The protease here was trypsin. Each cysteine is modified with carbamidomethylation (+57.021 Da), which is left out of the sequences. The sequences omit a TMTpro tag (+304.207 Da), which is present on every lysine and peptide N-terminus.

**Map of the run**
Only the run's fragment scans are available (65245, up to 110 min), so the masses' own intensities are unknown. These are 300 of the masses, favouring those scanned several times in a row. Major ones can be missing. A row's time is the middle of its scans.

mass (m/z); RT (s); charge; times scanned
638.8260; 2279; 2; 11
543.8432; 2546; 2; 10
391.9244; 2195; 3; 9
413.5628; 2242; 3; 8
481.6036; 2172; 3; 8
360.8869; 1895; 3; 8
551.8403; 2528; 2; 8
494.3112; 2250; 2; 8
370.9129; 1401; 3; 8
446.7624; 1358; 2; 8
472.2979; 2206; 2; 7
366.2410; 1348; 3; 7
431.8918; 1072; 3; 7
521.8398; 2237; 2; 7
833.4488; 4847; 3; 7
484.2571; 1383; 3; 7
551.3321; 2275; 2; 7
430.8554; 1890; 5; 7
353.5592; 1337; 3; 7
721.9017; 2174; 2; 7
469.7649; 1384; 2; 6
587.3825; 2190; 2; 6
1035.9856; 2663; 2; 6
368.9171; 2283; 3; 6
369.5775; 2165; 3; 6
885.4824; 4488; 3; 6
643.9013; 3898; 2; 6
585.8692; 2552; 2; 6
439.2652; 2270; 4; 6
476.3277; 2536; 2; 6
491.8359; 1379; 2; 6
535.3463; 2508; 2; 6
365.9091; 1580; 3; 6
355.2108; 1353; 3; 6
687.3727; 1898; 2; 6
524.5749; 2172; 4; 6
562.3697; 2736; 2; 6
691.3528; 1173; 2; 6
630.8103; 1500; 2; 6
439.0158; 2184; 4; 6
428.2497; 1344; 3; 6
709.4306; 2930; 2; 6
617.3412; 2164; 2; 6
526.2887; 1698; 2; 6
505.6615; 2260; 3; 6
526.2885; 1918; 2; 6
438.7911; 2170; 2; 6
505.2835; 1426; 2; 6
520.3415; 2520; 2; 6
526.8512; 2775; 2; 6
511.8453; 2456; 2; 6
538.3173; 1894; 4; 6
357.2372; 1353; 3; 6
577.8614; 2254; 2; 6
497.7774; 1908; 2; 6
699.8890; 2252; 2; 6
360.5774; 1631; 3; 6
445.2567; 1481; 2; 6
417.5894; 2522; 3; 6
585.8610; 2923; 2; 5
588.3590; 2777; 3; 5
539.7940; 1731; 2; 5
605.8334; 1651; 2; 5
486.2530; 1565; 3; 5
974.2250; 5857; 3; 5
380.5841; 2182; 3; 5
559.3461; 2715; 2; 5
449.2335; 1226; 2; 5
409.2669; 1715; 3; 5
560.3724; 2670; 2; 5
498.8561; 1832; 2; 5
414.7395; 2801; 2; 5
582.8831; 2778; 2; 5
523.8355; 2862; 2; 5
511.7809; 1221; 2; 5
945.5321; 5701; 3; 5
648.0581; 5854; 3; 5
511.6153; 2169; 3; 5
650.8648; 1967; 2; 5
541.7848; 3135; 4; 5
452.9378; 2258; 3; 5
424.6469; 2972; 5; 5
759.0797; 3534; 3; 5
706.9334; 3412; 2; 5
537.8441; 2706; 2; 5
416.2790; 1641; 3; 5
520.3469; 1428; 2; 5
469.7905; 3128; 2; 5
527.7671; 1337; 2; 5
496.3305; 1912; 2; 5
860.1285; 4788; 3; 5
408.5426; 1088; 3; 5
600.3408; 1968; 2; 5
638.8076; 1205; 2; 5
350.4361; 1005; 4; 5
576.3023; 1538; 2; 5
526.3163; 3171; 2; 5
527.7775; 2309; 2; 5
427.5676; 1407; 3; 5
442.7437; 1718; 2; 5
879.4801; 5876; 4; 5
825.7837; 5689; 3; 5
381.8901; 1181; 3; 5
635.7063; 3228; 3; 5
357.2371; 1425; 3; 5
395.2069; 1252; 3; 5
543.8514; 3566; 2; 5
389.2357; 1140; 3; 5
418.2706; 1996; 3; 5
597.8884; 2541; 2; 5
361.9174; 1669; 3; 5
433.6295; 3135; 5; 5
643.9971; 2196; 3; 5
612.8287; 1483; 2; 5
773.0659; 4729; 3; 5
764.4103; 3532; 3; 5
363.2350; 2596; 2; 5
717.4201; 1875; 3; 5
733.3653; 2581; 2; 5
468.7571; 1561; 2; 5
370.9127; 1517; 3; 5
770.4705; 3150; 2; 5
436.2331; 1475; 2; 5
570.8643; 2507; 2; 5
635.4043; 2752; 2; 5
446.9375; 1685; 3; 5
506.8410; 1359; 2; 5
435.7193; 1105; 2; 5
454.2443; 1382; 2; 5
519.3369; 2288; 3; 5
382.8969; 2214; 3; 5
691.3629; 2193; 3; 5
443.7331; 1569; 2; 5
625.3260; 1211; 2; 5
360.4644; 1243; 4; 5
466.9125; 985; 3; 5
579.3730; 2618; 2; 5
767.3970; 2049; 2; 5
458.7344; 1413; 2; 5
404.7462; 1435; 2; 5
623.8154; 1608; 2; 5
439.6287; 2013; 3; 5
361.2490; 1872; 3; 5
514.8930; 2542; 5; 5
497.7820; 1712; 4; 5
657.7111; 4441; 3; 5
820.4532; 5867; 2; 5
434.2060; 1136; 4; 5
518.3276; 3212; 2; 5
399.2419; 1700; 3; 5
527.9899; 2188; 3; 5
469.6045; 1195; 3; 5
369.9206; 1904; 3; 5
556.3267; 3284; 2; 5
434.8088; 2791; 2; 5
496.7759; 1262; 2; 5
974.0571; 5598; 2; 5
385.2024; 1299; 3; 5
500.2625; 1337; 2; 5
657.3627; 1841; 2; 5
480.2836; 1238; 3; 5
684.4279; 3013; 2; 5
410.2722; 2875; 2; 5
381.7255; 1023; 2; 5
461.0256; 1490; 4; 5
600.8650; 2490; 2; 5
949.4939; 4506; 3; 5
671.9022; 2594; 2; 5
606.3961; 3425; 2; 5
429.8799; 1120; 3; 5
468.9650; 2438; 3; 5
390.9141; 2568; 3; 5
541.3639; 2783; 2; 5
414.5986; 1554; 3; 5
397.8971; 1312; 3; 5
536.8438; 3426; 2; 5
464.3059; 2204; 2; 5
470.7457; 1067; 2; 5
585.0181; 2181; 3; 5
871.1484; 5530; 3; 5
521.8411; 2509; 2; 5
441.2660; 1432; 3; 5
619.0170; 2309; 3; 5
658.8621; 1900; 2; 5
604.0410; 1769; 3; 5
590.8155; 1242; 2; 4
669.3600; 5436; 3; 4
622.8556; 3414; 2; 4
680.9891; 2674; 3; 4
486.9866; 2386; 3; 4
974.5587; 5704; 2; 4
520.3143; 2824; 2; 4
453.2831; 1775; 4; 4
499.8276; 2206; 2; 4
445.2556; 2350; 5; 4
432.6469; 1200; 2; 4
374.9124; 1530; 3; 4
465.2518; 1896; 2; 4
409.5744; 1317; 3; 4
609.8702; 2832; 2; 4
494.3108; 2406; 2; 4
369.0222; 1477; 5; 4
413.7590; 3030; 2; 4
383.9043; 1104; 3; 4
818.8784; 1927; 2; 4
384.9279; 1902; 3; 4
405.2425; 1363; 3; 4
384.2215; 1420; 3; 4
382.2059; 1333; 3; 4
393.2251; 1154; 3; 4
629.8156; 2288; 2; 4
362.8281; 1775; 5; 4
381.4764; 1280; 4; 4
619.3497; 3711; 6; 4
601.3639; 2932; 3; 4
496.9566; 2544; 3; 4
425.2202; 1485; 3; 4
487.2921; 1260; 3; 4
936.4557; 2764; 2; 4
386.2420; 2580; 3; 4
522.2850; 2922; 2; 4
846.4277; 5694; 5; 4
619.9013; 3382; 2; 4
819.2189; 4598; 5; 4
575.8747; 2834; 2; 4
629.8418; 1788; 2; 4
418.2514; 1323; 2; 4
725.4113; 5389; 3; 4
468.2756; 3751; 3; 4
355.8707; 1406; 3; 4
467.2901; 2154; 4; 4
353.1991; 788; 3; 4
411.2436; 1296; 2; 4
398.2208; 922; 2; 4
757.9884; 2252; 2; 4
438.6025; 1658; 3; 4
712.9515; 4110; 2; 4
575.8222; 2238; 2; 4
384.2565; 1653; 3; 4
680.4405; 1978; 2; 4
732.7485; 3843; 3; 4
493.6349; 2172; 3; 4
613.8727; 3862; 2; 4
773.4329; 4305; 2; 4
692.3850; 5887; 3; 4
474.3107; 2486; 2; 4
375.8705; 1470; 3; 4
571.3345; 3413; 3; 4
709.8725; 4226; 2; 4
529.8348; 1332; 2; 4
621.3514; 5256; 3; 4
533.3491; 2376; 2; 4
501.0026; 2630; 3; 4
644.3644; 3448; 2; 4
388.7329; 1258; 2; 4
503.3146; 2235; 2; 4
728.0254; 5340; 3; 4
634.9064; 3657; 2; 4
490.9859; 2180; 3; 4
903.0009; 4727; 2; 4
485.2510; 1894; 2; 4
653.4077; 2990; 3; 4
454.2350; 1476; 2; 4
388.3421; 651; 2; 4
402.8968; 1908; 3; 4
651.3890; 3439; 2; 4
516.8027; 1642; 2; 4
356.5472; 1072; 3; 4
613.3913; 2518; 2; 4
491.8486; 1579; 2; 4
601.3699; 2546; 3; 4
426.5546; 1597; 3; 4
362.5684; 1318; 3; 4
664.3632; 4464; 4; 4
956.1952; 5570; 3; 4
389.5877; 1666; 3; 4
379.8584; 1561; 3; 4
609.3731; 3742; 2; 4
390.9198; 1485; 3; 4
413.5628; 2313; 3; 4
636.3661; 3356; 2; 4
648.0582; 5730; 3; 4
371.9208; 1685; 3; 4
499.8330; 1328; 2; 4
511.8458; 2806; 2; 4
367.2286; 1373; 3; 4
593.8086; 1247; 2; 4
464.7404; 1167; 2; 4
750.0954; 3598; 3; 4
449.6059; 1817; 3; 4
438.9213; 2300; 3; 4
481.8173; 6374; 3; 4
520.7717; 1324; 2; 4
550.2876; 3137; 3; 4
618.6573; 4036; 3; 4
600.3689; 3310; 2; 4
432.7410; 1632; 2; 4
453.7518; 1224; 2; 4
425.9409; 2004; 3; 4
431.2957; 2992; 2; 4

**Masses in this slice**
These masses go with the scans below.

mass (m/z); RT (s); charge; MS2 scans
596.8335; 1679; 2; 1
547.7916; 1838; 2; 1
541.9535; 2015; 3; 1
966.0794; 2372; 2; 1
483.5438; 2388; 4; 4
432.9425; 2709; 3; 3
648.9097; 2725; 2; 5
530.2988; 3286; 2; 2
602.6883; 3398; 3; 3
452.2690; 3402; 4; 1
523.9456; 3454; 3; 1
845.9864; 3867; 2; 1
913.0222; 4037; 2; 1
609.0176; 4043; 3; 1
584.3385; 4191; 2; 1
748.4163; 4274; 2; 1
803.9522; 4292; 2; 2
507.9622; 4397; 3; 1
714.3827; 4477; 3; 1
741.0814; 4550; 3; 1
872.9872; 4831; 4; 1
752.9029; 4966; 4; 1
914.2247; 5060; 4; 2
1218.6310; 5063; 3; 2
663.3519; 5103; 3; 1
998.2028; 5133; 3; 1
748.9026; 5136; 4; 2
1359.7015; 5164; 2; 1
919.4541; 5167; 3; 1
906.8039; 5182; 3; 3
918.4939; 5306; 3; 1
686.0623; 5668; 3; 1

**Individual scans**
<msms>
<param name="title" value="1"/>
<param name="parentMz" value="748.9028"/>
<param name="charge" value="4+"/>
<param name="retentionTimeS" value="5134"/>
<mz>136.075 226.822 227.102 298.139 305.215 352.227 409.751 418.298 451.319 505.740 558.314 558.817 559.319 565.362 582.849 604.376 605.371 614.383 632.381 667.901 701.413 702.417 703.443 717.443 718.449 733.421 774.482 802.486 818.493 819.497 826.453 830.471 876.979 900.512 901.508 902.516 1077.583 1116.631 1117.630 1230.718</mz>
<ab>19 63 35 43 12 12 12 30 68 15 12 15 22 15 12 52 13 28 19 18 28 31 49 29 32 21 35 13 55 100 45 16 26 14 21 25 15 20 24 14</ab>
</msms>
Assigned peaks: [(582.849, "y7^2+"), (632.381, "y8^2+"), (667.901, "y9^2+"), (733.421, "y10^2+"), (826.453, "y12^2+"), (876.979, "y13^2+"), (418.298, "b1"), (604.376, "b2"), (703.443, "b3"), (774.482, "b4"), (1077.583, "b7"), (136.075, "Y immonium"), (305.215, "whole tag")]
Match: LWVASTDYTGEMAVSDEILKR (prob. 0.99)
Probable second peptide in the scan: ELGITPEALIAQSYK, charge 3, m/z 747.77; its peaks: y1 451.319, y2 614.383, y3 701.413, b4 717.443, b5 818.493, y5 900.512

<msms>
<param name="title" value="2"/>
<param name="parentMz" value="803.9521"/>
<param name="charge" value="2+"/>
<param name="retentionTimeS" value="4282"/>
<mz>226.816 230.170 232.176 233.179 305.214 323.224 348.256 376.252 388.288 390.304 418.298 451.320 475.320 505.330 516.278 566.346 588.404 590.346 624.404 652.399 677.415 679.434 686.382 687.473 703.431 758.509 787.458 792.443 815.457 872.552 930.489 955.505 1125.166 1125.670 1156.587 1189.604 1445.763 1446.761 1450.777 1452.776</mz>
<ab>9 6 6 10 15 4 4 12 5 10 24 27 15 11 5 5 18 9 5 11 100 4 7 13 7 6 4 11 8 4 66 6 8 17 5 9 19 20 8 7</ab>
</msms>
Assigned peaks: [(451.320, "y1"), (677.415, "y3"), (792.443, "y4"), (955.505, "y5"), (1189.604, "y7"), (418.298, "b1"), (505.330, "b2"), (652.399, "b3"), (815.457, "b4"), (930.489, "b5"), (1156.587, "b7"), (390.304, "a1"), (624.404, "a3"), (305.214, "whole tag")]
Match: LSFYDPEK (prob. 0.99)
Probable second peptide in the scan: AVLVAGGVEAEKLDK, charge 3, m/z 804.50; its peaks: b2 475.320, y2 566.346, b3 588.404, y3 679.434, b4 687.473, b5 758.509, b7 872.552

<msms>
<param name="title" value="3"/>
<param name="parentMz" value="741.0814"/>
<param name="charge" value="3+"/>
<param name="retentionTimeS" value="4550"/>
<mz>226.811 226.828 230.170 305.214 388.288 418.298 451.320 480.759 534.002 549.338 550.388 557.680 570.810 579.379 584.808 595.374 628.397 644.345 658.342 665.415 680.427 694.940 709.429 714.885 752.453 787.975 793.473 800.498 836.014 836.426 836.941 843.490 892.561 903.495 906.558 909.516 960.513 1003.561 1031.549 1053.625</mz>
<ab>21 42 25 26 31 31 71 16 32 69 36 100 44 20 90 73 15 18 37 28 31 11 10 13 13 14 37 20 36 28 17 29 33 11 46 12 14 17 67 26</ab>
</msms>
Assigned peaks: [(451.320, "y1"), (550.388, "y2"), (665.415, "y3"), (793.473, "y4"), (906.558, "y5"), (1053.625, "y6"), (418.298, "b1"), (549.338, "b2"), (903.495, "b5"), (960.513, "b6"), (1031.549, "b7"), (584.808, "b8^2+"), (658.342, "b9^2+"), (714.885, "b10^2+"), (836.426, "b12^2+"), (1003.561, "a7"), (305.214, "whole tag")]
Match: LMPQEGAHFLQDVK (prob. 0.99)

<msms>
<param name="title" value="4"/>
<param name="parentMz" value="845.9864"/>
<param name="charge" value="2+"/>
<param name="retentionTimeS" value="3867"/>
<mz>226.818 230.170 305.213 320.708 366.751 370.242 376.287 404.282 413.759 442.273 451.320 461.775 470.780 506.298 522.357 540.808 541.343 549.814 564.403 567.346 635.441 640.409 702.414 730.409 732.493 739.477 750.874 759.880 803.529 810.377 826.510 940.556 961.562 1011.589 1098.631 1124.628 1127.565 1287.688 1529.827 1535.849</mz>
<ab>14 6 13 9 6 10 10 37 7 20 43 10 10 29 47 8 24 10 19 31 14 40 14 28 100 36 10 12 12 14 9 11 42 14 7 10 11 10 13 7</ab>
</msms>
Assigned peaks: [(451.320, "y1"), (564.403, "y2"), (961.562, "y6"), (1124.628, "y7"), (1287.688, "y8"), (404.282, "b1"), (567.346, "b2"), (730.409, "b3"), (1127.565, "b7"), (376.287, "a1"), (702.414, "a3"), (305.213, "whole tag")]
Match: VYYPNADLK (prob. 0.98)

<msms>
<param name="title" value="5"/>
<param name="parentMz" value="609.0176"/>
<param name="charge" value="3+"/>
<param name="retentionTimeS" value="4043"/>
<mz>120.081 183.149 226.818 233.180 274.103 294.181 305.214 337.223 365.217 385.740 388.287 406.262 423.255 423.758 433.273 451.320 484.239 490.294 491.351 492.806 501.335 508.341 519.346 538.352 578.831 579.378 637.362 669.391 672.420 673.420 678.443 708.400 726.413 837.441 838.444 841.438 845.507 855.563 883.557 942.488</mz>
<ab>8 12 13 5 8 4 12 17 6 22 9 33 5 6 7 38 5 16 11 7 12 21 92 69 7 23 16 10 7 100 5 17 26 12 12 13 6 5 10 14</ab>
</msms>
Assigned peaks: [(451.320, "y1"), (538.352, "y2"), (669.391, "y3"), (726.413, "y4"), (841.438, "y5"), (942.488, "y6"), (406.262, "b1"), (519.346, "b2"), (673.420, "b4"), (883.557, "b6"), (708.400, "y4-H2O"), (501.335, "b2-H2O"), (491.351, "a2"), (855.563, "a6"), (274.103, "int. TDG"), (365.217, "int. IPGP"), (484.239, "int. PITDG"), (305.214, "whole tag")]
Match: TIPGPITDGMSK (prob. 0.99)

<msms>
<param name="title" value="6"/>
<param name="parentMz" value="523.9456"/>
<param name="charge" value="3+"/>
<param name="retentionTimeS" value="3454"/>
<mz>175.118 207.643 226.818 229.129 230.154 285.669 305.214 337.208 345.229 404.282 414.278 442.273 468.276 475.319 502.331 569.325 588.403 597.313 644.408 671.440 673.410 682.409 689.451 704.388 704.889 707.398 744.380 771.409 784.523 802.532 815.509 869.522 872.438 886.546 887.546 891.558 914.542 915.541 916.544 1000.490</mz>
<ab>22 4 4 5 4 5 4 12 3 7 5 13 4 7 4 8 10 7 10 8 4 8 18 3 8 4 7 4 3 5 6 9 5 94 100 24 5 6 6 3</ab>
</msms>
Assigned peaks: [(175.118, "y1"), (597.313, "y4"), (744.380, "y5"), (872.438, "y6"), (1000.490, "y7"), (442.273, "b1"), (285.669, "b2^2+"), (414.278, "a1"), (305.214, "whole tag")]
Match: HQQQFFQFR (prob. 0.90)
Probable second peptide in the scan: VAITIAR, charge 2, m/z 524.35; its peaks: b2 475.319, b3 588.403, y6 644.408, b4 689.451, b5 802.532

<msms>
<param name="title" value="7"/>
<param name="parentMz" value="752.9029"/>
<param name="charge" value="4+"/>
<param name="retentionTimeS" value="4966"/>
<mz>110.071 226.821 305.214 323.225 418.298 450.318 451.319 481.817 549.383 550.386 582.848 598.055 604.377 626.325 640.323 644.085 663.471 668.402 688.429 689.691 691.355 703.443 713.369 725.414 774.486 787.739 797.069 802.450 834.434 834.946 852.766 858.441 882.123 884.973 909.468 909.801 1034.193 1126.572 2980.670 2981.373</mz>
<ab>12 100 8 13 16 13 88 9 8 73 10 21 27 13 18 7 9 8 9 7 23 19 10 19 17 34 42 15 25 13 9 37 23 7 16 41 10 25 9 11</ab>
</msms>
Relative to scan 1, the neutral mass is about 16.00 Da heavier. The peaks in common include that scan's b1, b2, b3, b4 and y7^2+. Shifted by that mass, divided by the ion's charge: scan 1's y13^2+ to 884.973.
Assigned peaks: [(481.817, "y5^2+"), (582.848, "y7^2+"), (884.973, "y13^2+"), (418.298, "b1"), (604.377, "b2"), (703.443, "b3"), (774.486, "b4"), (305.214, "whole tag")]
Match: LWVASTDYTGEM(ox)AVSDEILKR (prob. 0.90)

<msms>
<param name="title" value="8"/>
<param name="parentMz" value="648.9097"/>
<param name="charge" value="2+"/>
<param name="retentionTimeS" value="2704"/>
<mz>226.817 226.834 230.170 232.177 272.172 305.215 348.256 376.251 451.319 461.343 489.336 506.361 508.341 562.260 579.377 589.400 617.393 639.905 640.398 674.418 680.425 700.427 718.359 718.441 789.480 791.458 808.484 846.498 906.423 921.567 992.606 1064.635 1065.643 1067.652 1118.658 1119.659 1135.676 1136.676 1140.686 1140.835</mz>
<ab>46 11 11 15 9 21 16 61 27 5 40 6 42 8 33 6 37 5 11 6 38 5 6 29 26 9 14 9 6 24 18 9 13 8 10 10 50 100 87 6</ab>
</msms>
Assigned peaks: [(451.319, "y1"), (508.341, "y2"), (579.377, "y3"), (680.425, "y4"), (808.484, "y5"), (921.567, "y6"), (376.251, "b1"), (489.336, "b2"), (617.393, "b3"), (718.441, "b4"), (789.480, "b5"), (846.498, "b6"), (791.458, "y5-NH3"), (700.427, "b4-H2O"), (348.256, "a1"), (461.343, "a2"), (589.400, "a3"), (639.905, "parent-H2O^2+"), (640.398, "parent-NH3^2+"), (305.215, "whole tag")]
Match: ALQTAGK (prob. 0.99)

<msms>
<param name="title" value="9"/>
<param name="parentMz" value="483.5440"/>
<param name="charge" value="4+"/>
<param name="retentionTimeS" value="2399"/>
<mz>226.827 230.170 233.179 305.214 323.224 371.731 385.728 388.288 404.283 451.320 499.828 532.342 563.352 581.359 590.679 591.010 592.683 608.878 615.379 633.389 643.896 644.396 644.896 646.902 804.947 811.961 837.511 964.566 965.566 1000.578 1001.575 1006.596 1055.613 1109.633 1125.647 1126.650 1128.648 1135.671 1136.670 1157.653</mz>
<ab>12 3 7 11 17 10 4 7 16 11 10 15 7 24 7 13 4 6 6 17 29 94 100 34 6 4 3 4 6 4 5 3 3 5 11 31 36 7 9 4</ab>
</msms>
Assigned peaks: [(451.320, "y1"), (499.828, "y3^2+"), (581.359, "y4^2+"), (404.283, "b1"), (532.342, "b2"), (633.389, "b3"), (385.728, "b4^2+"), (615.379, "b3-H2O"), (305.214, "whole tag")]
Match: VQTHYDKK (prob. 0.99)

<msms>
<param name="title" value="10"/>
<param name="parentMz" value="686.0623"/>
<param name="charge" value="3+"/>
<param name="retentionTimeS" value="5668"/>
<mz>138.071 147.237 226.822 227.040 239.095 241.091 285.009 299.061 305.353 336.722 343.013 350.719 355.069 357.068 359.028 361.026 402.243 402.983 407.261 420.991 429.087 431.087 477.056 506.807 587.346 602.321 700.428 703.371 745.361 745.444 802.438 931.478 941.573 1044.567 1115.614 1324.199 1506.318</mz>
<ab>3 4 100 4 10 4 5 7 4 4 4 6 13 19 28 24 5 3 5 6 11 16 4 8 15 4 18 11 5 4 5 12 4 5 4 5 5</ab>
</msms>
Assigned peaks: [(402.243, "y4"), (602.321, "y6"), (703.371, "y7"), (802.438, "y8"), (931.478, "y9"), (1044.567, "y10"), (1115.614, "y11"), (587.346, "b3"), (700.428, "b4"), (941.573, "b6")]
Match: PQGIIQAIEVTAEGIGR (prob. 0.99)

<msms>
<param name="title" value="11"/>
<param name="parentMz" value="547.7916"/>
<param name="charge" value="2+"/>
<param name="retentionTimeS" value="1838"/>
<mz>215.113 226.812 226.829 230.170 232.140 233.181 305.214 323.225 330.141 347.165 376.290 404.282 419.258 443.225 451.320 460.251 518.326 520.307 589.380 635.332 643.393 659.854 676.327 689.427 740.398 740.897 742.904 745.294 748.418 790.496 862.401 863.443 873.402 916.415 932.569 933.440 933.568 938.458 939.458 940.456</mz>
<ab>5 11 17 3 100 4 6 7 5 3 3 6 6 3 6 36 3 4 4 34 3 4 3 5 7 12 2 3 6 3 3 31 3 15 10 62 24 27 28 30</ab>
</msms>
Assigned peaks: [(232.140, "y2"), (347.165, "y3"), (460.251, "y4"), (676.327, "y6"), (419.258, "b1"), (520.307, "b2"), (635.332, "b3"), (748.418, "b4"), (863.443, "b5"), (215.113, "y2-NH3"), (330.141, "y3-NH3"), (443.225, "y4-NH3"), (305.214, "whole tag")]
Match: NTDLDGR (prob. 0.98)

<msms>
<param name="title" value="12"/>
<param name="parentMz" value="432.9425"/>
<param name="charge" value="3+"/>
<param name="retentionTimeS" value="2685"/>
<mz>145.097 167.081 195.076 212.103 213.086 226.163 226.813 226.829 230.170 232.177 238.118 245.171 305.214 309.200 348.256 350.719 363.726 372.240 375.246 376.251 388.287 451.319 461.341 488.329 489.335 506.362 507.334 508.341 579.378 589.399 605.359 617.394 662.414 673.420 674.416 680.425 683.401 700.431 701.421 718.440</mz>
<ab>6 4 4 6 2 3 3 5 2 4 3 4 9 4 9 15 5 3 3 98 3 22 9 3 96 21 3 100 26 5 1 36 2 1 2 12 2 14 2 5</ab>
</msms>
The same neutral mass as scan 8, at another charge and at about the same time. Recurring here: that scan's b1, b2, b3, b4, y1, y2, y3 and y4.
Assigned peaks: [(451.319, "y1"), (226.163, "y1^2+"), (508.341, "y2"), (579.378, "y3"), (680.425, "y4"), (376.251, "b1"), (489.335, "b2"), (617.394, "b3"), (718.440, "b4"), (662.414, "y4-H2O"), (700.431, "b4-H2O"), (701.421, "b4-NH3"), (348.256, "a1"), (461.341, "a2"), (589.399, "a3"), (305.214, "whole tag")]
Match: ALQTAGK (prob. 0.99)

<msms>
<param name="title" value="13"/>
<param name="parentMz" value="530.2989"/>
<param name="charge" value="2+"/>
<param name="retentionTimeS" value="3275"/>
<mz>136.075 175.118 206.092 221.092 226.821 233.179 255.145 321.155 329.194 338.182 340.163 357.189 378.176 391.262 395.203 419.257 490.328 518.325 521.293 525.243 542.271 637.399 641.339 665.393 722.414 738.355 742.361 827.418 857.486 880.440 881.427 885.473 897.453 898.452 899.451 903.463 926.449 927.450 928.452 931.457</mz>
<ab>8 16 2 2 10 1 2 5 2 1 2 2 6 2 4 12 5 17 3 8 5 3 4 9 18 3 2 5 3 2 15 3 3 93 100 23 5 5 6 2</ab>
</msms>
Assigned peaks: [(175.118, "y1"), (338.182, "y2"), (542.271, "y4"), (518.325, "b3"), (722.414, "b5"), (885.473, "b6"), (321.155, "y2-NH3"), (525.243, "y4-NH3"), (490.328, "a3"), (857.486, "a6"), (521.293, "parent-H2O^2+"), (136.075, "Y immonium")]
Match: VGGGFYR (prob. 0.45) / VGGFGYR (prob. 0.30)
The peaks leave doubt about the order of one residue pair.

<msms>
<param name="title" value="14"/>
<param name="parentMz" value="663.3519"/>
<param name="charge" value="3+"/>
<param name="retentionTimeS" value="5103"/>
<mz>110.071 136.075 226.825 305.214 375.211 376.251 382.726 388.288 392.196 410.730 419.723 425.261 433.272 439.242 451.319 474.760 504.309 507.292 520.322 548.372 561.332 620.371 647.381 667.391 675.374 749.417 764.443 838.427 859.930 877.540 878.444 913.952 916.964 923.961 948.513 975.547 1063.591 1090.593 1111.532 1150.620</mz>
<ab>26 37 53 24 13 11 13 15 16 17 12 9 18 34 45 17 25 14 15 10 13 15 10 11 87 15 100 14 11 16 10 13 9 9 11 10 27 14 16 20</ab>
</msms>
Assigned peaks: [(520.322, "y4"), (667.391, "y5"), (764.443, "y6"), (382.726, "y6^2+"), (1063.591, "y9"), (1150.620, "y10"), (433.272, "b2"), (504.309, "b3"), (561.332, "b4"), (675.374, "b5"), (838.427, "b6"), (1111.532, "b9"), (647.381, "a5"), (392.196, "int. PFF"), (136.075, "Y immonium"), (305.214, "whole tag")]
Match: GAAGNYSGEIPFFVVR (prob. 0.90)

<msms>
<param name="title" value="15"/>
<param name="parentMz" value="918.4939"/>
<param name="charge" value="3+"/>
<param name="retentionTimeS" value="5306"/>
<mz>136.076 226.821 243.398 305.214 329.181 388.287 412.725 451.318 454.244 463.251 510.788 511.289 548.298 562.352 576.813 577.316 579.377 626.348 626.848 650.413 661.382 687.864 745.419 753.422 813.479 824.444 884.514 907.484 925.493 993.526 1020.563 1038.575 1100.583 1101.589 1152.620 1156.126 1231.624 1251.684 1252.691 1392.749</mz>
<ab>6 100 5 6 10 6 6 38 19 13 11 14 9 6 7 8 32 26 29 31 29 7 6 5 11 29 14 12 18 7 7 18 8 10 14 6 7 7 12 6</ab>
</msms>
Assigned peaks: [(451.318, "y1"), (579.377, "y2"), (650.413, "y3"), (813.479, "y4"), (884.514, "y5"), (1100.583, "y7"), (1231.624, "y8"), (548.298, "b2"), (661.382, "b3"), (824.444, "b4"), (925.493, "b5"), (1038.575, "b6"), (1152.620, "b7"), (1251.684, "b8"), (562.352, "y2-NH3"), (907.484, "b5-H2O"), (1020.563, "b6-H2O"), (329.181, "int. TLN"), (136.076, "Y immonium"), (305.214, "whole tag"), (1101.589, "y7 M+1")]
Match: DQLYTLNVGTLMSEAYAQK (prob. 0.99)

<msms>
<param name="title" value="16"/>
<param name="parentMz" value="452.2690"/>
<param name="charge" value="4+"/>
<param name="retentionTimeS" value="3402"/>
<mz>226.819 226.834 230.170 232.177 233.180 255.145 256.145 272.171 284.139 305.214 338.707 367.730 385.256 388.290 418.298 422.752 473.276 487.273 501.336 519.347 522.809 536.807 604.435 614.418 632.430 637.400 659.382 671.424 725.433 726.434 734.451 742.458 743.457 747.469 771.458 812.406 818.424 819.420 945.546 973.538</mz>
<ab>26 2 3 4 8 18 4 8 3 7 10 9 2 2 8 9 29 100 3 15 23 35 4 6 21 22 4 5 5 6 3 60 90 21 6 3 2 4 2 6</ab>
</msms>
Assigned peaks: [(637.400, "y2"), (734.451, "y3"), (367.730, "y3^2+"), (338.707, "b3^2+"), (422.752, "b5^2+"), (973.538, "b6"), (487.273, "b6^2+"), (536.807, "b7^2+"), (473.276, "y5-NH3^2+"), (659.382, "b3-NH3"), (945.546, "a6"), (305.214, "whole tag")]
Match: TRNPAEVPWK (prob. 0.95)

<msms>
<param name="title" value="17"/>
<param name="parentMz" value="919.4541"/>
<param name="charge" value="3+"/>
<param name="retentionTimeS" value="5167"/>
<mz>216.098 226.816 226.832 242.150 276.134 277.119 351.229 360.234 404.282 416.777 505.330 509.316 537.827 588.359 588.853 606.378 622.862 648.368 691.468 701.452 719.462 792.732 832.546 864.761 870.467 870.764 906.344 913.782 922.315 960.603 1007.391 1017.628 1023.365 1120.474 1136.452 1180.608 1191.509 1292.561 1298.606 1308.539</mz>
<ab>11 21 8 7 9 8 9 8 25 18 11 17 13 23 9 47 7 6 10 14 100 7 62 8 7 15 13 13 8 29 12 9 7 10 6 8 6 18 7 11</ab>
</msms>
Assigned peaks: [(922.315, "y8"), (1023.365, "y9"), (1136.452, "y10"), (404.282, "b1"), (505.330, "b2"), (606.378, "b3"), (719.462, "b4"), (832.546, "b5"), (960.603, "b6"), (1017.628, "b7"), (276.134, "y2-H2O"), (277.119, "y2-NH3"), (701.452, "b4-H2O"), (691.468, "a4"), (913.782, "parent-NH3^3+"), (216.098, "int. SQ"), (242.150, "int. IQ")]
Match: VTTIIQGGTSSVTALTGSTEESQF, carrying a calcium ion in place of two protons (+37.947 Da) at an undetermined site (prob. 0.40)

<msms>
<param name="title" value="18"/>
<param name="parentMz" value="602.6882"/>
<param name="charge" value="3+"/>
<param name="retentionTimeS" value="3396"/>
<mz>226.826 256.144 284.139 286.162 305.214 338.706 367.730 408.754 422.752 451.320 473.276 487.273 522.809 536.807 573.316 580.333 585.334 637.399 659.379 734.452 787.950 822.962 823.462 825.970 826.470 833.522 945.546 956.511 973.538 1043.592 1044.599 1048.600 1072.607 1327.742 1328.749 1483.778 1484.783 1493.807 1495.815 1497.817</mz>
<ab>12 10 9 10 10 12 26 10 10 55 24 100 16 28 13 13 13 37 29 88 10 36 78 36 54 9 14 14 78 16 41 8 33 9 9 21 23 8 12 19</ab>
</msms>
Same neutral mass as scan 16, in a different charge state and at about the same time. The peaks in common include that scan's b3^2+, b5^2+, b6, b6^2+, b7^2+, y2, y3 and y3^2+.
Assigned peaks: [(451.320, "y1"), (637.399, "y2"), (734.452, "y3"), (367.730, "y3^2+"), (833.522, "y4"), (338.706, "b3^2+"), (422.752, "b5^2+"), (973.538, "b6"), (487.273, "b6^2+"), (1072.607, "b7"), (536.807, "b7^2+"), (585.334, "b8^2+"), (408.754, "y4-NH3^2+"), (473.276, "y5-NH3^2+"), (659.379, "b3-NH3"), (956.511, "b6-NH3"), (945.546, "a6"), (256.144, "int. PW-CO"), (284.139, "int. PW"), (305.214, "whole tag")]
Match: TRNPAEVPWK (prob. 0.99)

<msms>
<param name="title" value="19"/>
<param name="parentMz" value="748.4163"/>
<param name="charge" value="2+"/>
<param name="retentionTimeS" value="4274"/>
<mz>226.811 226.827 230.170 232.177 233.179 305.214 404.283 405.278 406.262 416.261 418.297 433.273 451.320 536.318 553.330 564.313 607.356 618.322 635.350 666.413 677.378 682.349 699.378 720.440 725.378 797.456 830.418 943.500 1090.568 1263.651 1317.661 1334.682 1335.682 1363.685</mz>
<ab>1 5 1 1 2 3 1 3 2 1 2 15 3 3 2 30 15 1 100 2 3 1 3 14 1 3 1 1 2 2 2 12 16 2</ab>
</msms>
Assigned peaks: [(416.261, "y3"), (699.378, "y6"), (830.418, "y7"), (943.500, "y8"), (1090.568, "y9"), (406.262, "b1"), (553.330, "b2"), (666.413, "b3"), (797.456, "b4"), (682.349, "y6-NH3"), (305.214, "whole tag")]
Match: TFIMPGQ(deam)QLR (prob. 0.80)

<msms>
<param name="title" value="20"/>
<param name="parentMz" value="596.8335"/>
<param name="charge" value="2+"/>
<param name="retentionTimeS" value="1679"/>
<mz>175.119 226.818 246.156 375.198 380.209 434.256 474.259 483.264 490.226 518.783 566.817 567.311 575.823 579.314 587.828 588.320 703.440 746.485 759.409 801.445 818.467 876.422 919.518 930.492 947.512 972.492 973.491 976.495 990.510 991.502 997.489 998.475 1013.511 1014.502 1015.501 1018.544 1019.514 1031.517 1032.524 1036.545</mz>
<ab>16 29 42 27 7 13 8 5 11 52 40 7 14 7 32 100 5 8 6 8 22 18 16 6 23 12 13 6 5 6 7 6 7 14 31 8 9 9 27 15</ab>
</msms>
Assigned peaks: [(175.119, "y1"), (246.156, "y2"), (375.198, "y3"), (490.226, "y4"), (759.409, "y6"), (380.209, "y6^2+"), (434.256, "b1"), (703.440, "b3"), (818.467, "b4"), (947.512, "b5"), (474.259, "b5^2+"), (1018.544, "b6"), (801.445, "b4-NH3"), (930.492, "b5-NH3"), (919.518, "a5"), (587.828, "parent-H2O^2+"), (588.320, "parent-NH3^2+")]
Match: ELRDEAR (prob. 0.95)

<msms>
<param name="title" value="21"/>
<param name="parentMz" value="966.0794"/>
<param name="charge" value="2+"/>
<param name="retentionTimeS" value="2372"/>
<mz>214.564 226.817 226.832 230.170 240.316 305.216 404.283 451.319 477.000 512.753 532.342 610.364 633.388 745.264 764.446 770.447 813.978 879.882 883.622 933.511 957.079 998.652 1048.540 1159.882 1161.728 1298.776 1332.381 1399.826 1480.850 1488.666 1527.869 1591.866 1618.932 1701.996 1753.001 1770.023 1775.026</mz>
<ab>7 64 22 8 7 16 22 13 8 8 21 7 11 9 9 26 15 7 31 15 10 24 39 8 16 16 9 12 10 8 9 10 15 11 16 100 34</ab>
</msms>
Same neutral mass as scan 9, at another charge and at about the same time. Recurring here: scan 9's b1, b2, b3 and y1.
Assigned peaks: [(451.319, "y1"), (883.622, "y2"), (998.652, "y3"), (1161.728, "y4"), (1298.776, "y5"), (1399.826, "y6"), (1527.869, "y7"), (764.446, "y7^2+"), (404.283, "b1"), (532.342, "b2"), (633.388, "b3"), (770.447, "b4"), (933.511, "b5"), (1048.540, "b6"), (1480.850, "b7"), (957.079, "parent-H2O^2+"), (305.216, "whole tag")]
Match: VQTHYDKK (prob. 0.99)

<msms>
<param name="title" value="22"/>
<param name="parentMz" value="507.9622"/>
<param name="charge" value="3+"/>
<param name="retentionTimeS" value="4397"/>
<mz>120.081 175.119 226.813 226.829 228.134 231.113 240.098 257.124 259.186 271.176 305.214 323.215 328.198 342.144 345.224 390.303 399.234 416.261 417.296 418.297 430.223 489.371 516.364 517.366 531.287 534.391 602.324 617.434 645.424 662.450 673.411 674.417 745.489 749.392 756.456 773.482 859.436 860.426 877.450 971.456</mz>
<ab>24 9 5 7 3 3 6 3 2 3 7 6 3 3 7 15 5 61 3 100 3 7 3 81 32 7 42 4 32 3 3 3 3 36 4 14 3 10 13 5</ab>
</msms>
Assigned peaks: [(175.119, "y1"), (345.224, "y3"), (416.261, "y4"), (531.287, "y5"), (602.324, "y6"), (749.392, "y7"), (877.450, "y8"), (418.297, "b1"), (517.366, "b2"), (645.424, "b3"), (773.482, "b4"), (271.176, "y2-NH3"), (328.198, "y3-NH3"), (399.234, "y4-NH3"), (859.436, "y8-H2O"), (860.426, "y8-NH3"), (430.223, "y8-H2O^2+"), (756.456, "b4-NH3"), (390.303, "a1"), (489.371, "a2"), (617.434, "a3"), (745.489, "a4"), (228.134, "int. VQ"), (257.124, "int. QQ"), (120.081, "F immonium"), (305.214, "whole tag")]
Match: LVQQFADAGIR (prob. 0.99)

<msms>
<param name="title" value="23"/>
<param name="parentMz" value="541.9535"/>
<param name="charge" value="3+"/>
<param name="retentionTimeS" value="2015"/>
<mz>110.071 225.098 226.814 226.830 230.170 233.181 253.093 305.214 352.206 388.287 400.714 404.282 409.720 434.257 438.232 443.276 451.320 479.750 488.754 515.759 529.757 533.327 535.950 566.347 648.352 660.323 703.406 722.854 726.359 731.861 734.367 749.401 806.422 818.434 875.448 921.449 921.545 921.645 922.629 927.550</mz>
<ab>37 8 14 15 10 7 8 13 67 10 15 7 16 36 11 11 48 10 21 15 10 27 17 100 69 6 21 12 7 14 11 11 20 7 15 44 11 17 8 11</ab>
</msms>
Assigned peaks: [(451.320, "y1"), (566.347, "y2"), (703.406, "y3"), (352.206, "y3^2+"), (818.434, "y4"), (409.720, "y4^2+"), (875.448, "y5"), (438.232, "y5^2+"), (488.754, "y6^2+"), (434.257, "b1"), (533.327, "b2"), (648.352, "b3"), (749.401, "b4"), (806.422, "b5"), (921.449, "b6"), (529.757, "b7^2+"), (400.714, "y4-H2O^2+"), (479.750, "y6-H2O^2+"), (535.950, "parent-H2O^3+"), (225.098, "int. N(deam)H-CO"), (253.093, "int. N(deam)H"), (110.071, "H immonium"), (305.214, "whole tag")]
Match: EVDTGN(deam)HDK (prob. 0.99)

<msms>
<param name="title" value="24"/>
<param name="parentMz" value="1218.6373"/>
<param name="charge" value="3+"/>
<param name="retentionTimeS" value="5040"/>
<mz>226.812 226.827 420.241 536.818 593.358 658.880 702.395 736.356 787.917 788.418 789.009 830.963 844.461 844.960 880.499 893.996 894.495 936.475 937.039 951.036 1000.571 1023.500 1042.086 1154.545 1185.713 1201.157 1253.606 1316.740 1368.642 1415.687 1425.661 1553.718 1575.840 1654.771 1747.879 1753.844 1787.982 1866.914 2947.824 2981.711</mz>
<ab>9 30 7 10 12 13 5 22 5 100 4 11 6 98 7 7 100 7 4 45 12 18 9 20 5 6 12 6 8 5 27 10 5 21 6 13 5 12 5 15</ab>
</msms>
Assigned peaks: [(736.356, "y7"), (936.475, "y9"), (1023.500, "y10"), (1154.545, "y11"), (1253.606, "y12"), (1368.642, "y13"), (1425.661, "y14"), (1553.718, "y15"), (1654.771, "y16"), (1753.844, "y17"), (1866.914, "y18"), (420.241, "b1"), (536.818, "b4^2+"), (1185.713, "b5"), (593.358, "b5^2+"), (1316.740, "b6"), (658.880, "b6^2+"), (702.395, "b7^2+"), (1575.840, "b9"), (788.418, "b9^2+"), (844.960, "b10^2+"), (1787.982, "b11"), (894.495, "b11^2+"), (951.036, "b12^2+"), (1000.571, "b13^2+"), (1201.157, "b17^2+"), (1042.086, "b14-H2O^2+")]
Match: DKGYLMSGDLVIVTQGDVMSTVGSTNTTR (prob. 0.99)

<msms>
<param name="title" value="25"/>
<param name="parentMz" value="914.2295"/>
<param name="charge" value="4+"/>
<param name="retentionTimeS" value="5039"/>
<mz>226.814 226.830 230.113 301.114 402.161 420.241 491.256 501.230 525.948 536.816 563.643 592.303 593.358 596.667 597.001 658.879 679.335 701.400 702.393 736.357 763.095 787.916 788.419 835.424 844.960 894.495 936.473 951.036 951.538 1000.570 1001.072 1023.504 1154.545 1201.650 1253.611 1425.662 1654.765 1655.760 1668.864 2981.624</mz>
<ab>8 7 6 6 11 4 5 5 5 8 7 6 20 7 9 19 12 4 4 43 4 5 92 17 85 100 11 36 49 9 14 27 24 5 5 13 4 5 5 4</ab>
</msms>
Same neutral mass as scan 24, at another charge and at about the same time. The peaks in common include scan 24's b13^2+, y7, y9, y10, y11, y12, y14 and y16.
Assigned peaks: [(491.256, "y4"), (592.303, "y5"), (679.335, "y6"), (736.357, "y7"), (835.424, "y8"), (936.473, "y9"), (1023.504, "y10"), (1154.545, "y11"), (1253.611, "y12"), (1425.662, "y14"), (1654.765, "y16"), (420.241, "b1"), (536.816, "b4^2+"), (593.358, "b5^2+"), (658.879, "b6^2+"), (702.393, "b7^2+"), (788.419, "b9^2+"), (844.960, "b10^2+"), (894.495, "b11^2+"), (951.036, "b12^2+"), (1000.570, "b13^2+"), (230.113, "int. TQ"), (301.114, "int. QGD"), (402.161, "int. TQGD"), (951.538, "b12^2+ M+1"), (1001.072, "b13^2+ M+1"), (1655.760, "y16 M+1")]
Match: DKGYLMSGDLVIVTQGDVMSTVGSTNTTR (prob. 0.99)

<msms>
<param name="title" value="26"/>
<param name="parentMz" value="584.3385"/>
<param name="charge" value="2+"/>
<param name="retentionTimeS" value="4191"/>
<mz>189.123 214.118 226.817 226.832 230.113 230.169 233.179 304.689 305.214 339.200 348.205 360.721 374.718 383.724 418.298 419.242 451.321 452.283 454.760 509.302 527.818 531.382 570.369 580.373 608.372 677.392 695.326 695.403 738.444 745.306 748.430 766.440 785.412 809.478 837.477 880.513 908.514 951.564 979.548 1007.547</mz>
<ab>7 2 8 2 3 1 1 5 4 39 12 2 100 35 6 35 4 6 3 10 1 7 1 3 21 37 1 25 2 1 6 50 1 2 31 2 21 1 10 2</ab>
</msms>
Assigned peaks: [(189.123, "y2"), (452.283, "b1"), (509.302, "b2"), (608.372, "b3"), (695.403, "b4"), (766.440, "b5"), (837.477, "b6"), (908.514, "b7"), (979.548, "b8"), (677.392, "b4-H2O"), (748.430, "b5-H2O"), (580.373, "a3"), (738.444, "a5"), (809.478, "a6"), (880.513, "a7"), (214.118, "int. AAA"), (230.113, "int. SAA"), (305.214, "whole tag")]
Match: FGVSAAAAVA (prob. 0.99)

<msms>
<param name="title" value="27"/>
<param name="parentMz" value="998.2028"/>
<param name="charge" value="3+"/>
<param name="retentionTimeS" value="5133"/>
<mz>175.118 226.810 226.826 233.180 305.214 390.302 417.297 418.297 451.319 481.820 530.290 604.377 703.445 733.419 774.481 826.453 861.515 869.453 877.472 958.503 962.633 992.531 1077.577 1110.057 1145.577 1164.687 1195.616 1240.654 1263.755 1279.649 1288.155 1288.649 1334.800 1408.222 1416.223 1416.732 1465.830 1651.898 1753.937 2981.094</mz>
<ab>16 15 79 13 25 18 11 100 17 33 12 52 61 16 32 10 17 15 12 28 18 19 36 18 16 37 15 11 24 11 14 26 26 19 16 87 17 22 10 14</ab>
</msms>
Same neutral mass as scan 1, at another charge and at about the same time. Shared peaks include scan 1's b1, b2, b3, b4, b7, y10^2+ and y12^2+.
Assigned peaks: [(175.118, "y1"), (417.297, "y4^2+"), (962.633, "y5"), (481.820, "y5^2+"), (1164.687, "y7"), (1263.755, "y8"), (1334.800, "y9"), (1465.830, "y10"), (733.419, "y10^2+"), (1651.898, "y12"), (826.453, "y12^2+"), (958.503, "y14^2+"), (1110.057, "y17^2+"), (1145.577, "y18^2+"), (1288.155, "y20^2+"), (418.297, "b1"), (604.377, "b2"), (703.445, "b3"), (774.481, "b4"), (861.515, "b5"), (1077.577, "b7"), (1240.654, "b8"), (1279.649, "y20-NH3^2+"), (390.302, "a1"), (992.531, "parent-NH3^3+"), (305.214, "whole tag"), (1288.649, "y20^2+ M+1")]
Match: LWVASTDYTGEMAVSDEILKR (prob. 0.99)

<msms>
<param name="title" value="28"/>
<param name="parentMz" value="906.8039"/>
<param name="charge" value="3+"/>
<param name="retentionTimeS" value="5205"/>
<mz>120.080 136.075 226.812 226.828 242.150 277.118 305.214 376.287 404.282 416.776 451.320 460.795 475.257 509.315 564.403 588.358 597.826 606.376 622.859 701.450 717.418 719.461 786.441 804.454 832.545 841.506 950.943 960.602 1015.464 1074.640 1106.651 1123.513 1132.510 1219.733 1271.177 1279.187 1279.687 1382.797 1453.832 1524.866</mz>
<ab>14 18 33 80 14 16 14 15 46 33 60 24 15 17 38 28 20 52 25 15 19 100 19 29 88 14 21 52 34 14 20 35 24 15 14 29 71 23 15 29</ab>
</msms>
Assigned peaks: [(404.282, "b1"), (606.376, "b3"), (719.461, "b4"), (832.545, "b5"), (960.602, "b6"), (1074.640, "b8"), (277.118, "y2-NH3"), (701.450, "b4-H2O"), (376.287, "a1"), (120.080, "F immonium"), (305.214, "whole tag")]
Match: VTTIIQGGTSSVTALTGSTEESQF (prob. 0.90)

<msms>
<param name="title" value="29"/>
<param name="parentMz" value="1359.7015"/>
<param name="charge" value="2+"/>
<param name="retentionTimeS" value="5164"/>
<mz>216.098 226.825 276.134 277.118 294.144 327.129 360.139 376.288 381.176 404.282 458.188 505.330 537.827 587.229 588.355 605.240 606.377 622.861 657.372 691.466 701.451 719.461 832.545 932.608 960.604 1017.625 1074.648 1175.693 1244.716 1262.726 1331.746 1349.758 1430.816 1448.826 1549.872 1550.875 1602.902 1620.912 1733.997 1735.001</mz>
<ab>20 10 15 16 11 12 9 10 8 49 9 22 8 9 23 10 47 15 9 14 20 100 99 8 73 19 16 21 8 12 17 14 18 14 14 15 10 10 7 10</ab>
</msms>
Same neutral mass as scan 28, at another charge. The peaks in common include that scan's b1, b3, b4, b5, b6 and b8.
Assigned peaks: [(294.144, "y2"), (381.176, "y3"), (404.282, "b1"), (505.330, "b2"), (606.377, "b3"), (719.461, "b4"), (832.545, "b5"), (960.604, "b6"), (1017.625, "b7"), (1074.648, "b8"), (1175.693, "b9"), (1262.726, "b10"), (1349.758, "b11"), (1448.826, "b12"), (1549.872, "b13"), (1620.912, "b14"), (1733.997, "b15"), (276.134, "y2-H2O"), (277.118, "y2-NH3"), (701.451, "b4-H2O"), (1244.716, "b10-H2O"), (1331.746, "b11-H2O"), (1430.816, "b12-H2O"), (1602.902, "b14-H2O"), (376.288, "a1"), (691.466, "a4"), (932.608, "a6"), (216.098, "int. SQ"), (360.139, "int. TEE"), (1550.875, "b13 M+1"), (1735.001, "b15 M+1")]
Match: VTTIIQGGTSSVTALTGSTEESQF (prob. 0.99)

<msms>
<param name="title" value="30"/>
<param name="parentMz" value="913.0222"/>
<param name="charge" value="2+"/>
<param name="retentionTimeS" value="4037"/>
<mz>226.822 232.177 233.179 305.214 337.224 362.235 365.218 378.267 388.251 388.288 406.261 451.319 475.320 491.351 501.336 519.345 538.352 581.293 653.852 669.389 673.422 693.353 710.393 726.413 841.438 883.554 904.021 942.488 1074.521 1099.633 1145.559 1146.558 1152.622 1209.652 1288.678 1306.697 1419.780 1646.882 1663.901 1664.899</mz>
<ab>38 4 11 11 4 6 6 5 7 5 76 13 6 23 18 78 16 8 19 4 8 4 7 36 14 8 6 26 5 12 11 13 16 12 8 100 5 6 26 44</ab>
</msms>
Same neutral mass as scan 5, in a different charge state and at about the same time. The peaks in common include scan 5's b4, b6, y1, y2, y3, y4, y5 and y6.
Assigned peaks: [(451.319, "y1"), (538.352, "y2"), (669.389, "y3"), (726.413, "y4"), (841.438, "y5"), (942.488, "y6"), (1152.622, "y8"), (1209.652, "y9"), (1306.697, "y10"), (653.852, "y10^2+"), (1419.780, "y11"), (710.393, "y11^2+"), (406.261, "b1"), (519.345, "b2"), (673.422, "b4"), (883.554, "b6"), (1099.633, "b8"), (1288.678, "y10-H2O"), (501.336, "b2-H2O"), (378.267, "a1"), (491.351, "a2"), (904.021, "parent-H2O^2+"), (365.218, "int. IPGP"), (581.293, "int. PGPITD"), (305.214, "whole tag")]
Match: TIPGPITDGMSK (prob. 0.99)

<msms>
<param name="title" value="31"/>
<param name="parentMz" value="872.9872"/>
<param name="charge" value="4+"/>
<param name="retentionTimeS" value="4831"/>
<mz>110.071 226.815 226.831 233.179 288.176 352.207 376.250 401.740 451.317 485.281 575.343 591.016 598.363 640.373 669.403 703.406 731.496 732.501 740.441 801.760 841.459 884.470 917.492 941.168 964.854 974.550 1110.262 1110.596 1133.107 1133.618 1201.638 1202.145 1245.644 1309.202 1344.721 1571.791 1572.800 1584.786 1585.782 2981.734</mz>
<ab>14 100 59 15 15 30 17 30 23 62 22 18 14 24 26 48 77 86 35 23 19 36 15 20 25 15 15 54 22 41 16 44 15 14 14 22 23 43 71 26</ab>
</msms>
Assigned peaks: [(485.281, "y5"), (598.363, "y6"), (669.403, "y7"), (740.441, "y8"), (1571.791, "y15"), (1133.107, "y19^2+"), (1201.638, "y20^2+"), (376.250, "b1"), (575.343, "b3"), (703.406, "b4"), (974.550, "b7"), (591.016, "b12^3+"), (110.071, "H immonium"), (1133.618, "y19^2+ M+1"), (1202.145, "y20^2+ M+1"), (1572.800, "y15 M+1")]
Match: AAQQVATLHGGKFPETFEEVAALPGVGR (prob. 0.90)

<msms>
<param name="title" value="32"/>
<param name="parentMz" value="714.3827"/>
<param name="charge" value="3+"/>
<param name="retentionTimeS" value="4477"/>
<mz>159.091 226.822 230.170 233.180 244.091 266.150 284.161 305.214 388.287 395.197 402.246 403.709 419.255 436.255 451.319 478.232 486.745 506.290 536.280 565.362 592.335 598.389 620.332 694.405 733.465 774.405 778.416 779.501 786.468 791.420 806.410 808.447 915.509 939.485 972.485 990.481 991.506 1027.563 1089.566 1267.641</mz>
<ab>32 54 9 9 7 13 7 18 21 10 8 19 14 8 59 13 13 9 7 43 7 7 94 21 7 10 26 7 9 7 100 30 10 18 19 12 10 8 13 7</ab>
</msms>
Assigned peaks: [(451.319, "y1"), (565.362, "y2"), (694.405, "y3"), (808.447, "y4"), (939.485, "y5"), (419.255, "b1"), (506.290, "b2"), (620.332, "b3"), (806.410, "b4"), (1089.566, "b7"), (791.420, "y4-NH3"), (972.485, "b6-H2O"), (592.335, "a3"), (778.416, "a4"), (244.091, "int. NE"), (266.150, "int. PSV-H2O"), (284.161, "int. PSV"), (159.091, "W immonium"), (305.214, "whole tag")]
Match: NSNWPSVLMNENK (prob. 0.99)

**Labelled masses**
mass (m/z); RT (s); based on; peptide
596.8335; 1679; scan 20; ELRDEAR
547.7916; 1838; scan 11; NTDLDGR
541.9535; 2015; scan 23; EVDTGN(deam)HDK
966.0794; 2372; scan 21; VQTHYDKK
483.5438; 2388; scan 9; VQTHYDKK
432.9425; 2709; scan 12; ALQTAGK
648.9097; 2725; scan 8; ALQTAGK
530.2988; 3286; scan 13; VGGGFYR (only a guess)
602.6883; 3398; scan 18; TRNPAEVPWK
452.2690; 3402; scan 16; TRNPAEVPWK
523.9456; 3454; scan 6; HQQQFFQFR
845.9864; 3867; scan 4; VYYPNADLK
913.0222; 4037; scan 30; TIPGPITDGMSK
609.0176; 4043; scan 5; TIPGPITDGMSK
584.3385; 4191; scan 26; FGVSAAAAVA
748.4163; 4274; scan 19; TFIMPGQ(deam)QLR (uncertain)
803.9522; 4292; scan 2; LSFYDPEK
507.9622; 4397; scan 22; LVQQFADAGIR
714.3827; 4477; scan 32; NSNWPSVLMNENK
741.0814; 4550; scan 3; LMPQEGAHFLQDVK
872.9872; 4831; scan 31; AAQQVATLHGGKFPETFEEVAALPGVGR
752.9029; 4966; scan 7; LWVASTDYTGEM(ox)AVSDEILKR
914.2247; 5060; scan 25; DKGYLMSGDLVIVTQGDVMSTVGSTNTTR
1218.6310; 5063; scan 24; DKGYLMSGDLVIVTQGDVMSTVGSTNTTR
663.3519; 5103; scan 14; GAAGNYSGEIPFFVVR
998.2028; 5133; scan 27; LWVASTDYTGEMAVSDEILKR
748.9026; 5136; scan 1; LWVASTDYTGEMAVSDEILKR
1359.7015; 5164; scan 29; VTTIIQGGTSSVTALTGSTEESQF
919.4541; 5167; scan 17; VTTIIQGGTSSVTALTGSTEESQF plus a calcium ion in place of two protons (+37.947 Da), site not determined (only a guess)
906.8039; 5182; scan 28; VTTIIQGGTSSVTALTGSTEESQF
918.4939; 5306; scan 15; DQLYTLNVGTLMSEAYAQK
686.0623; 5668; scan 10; PQGIIQAIEVTAEGIGR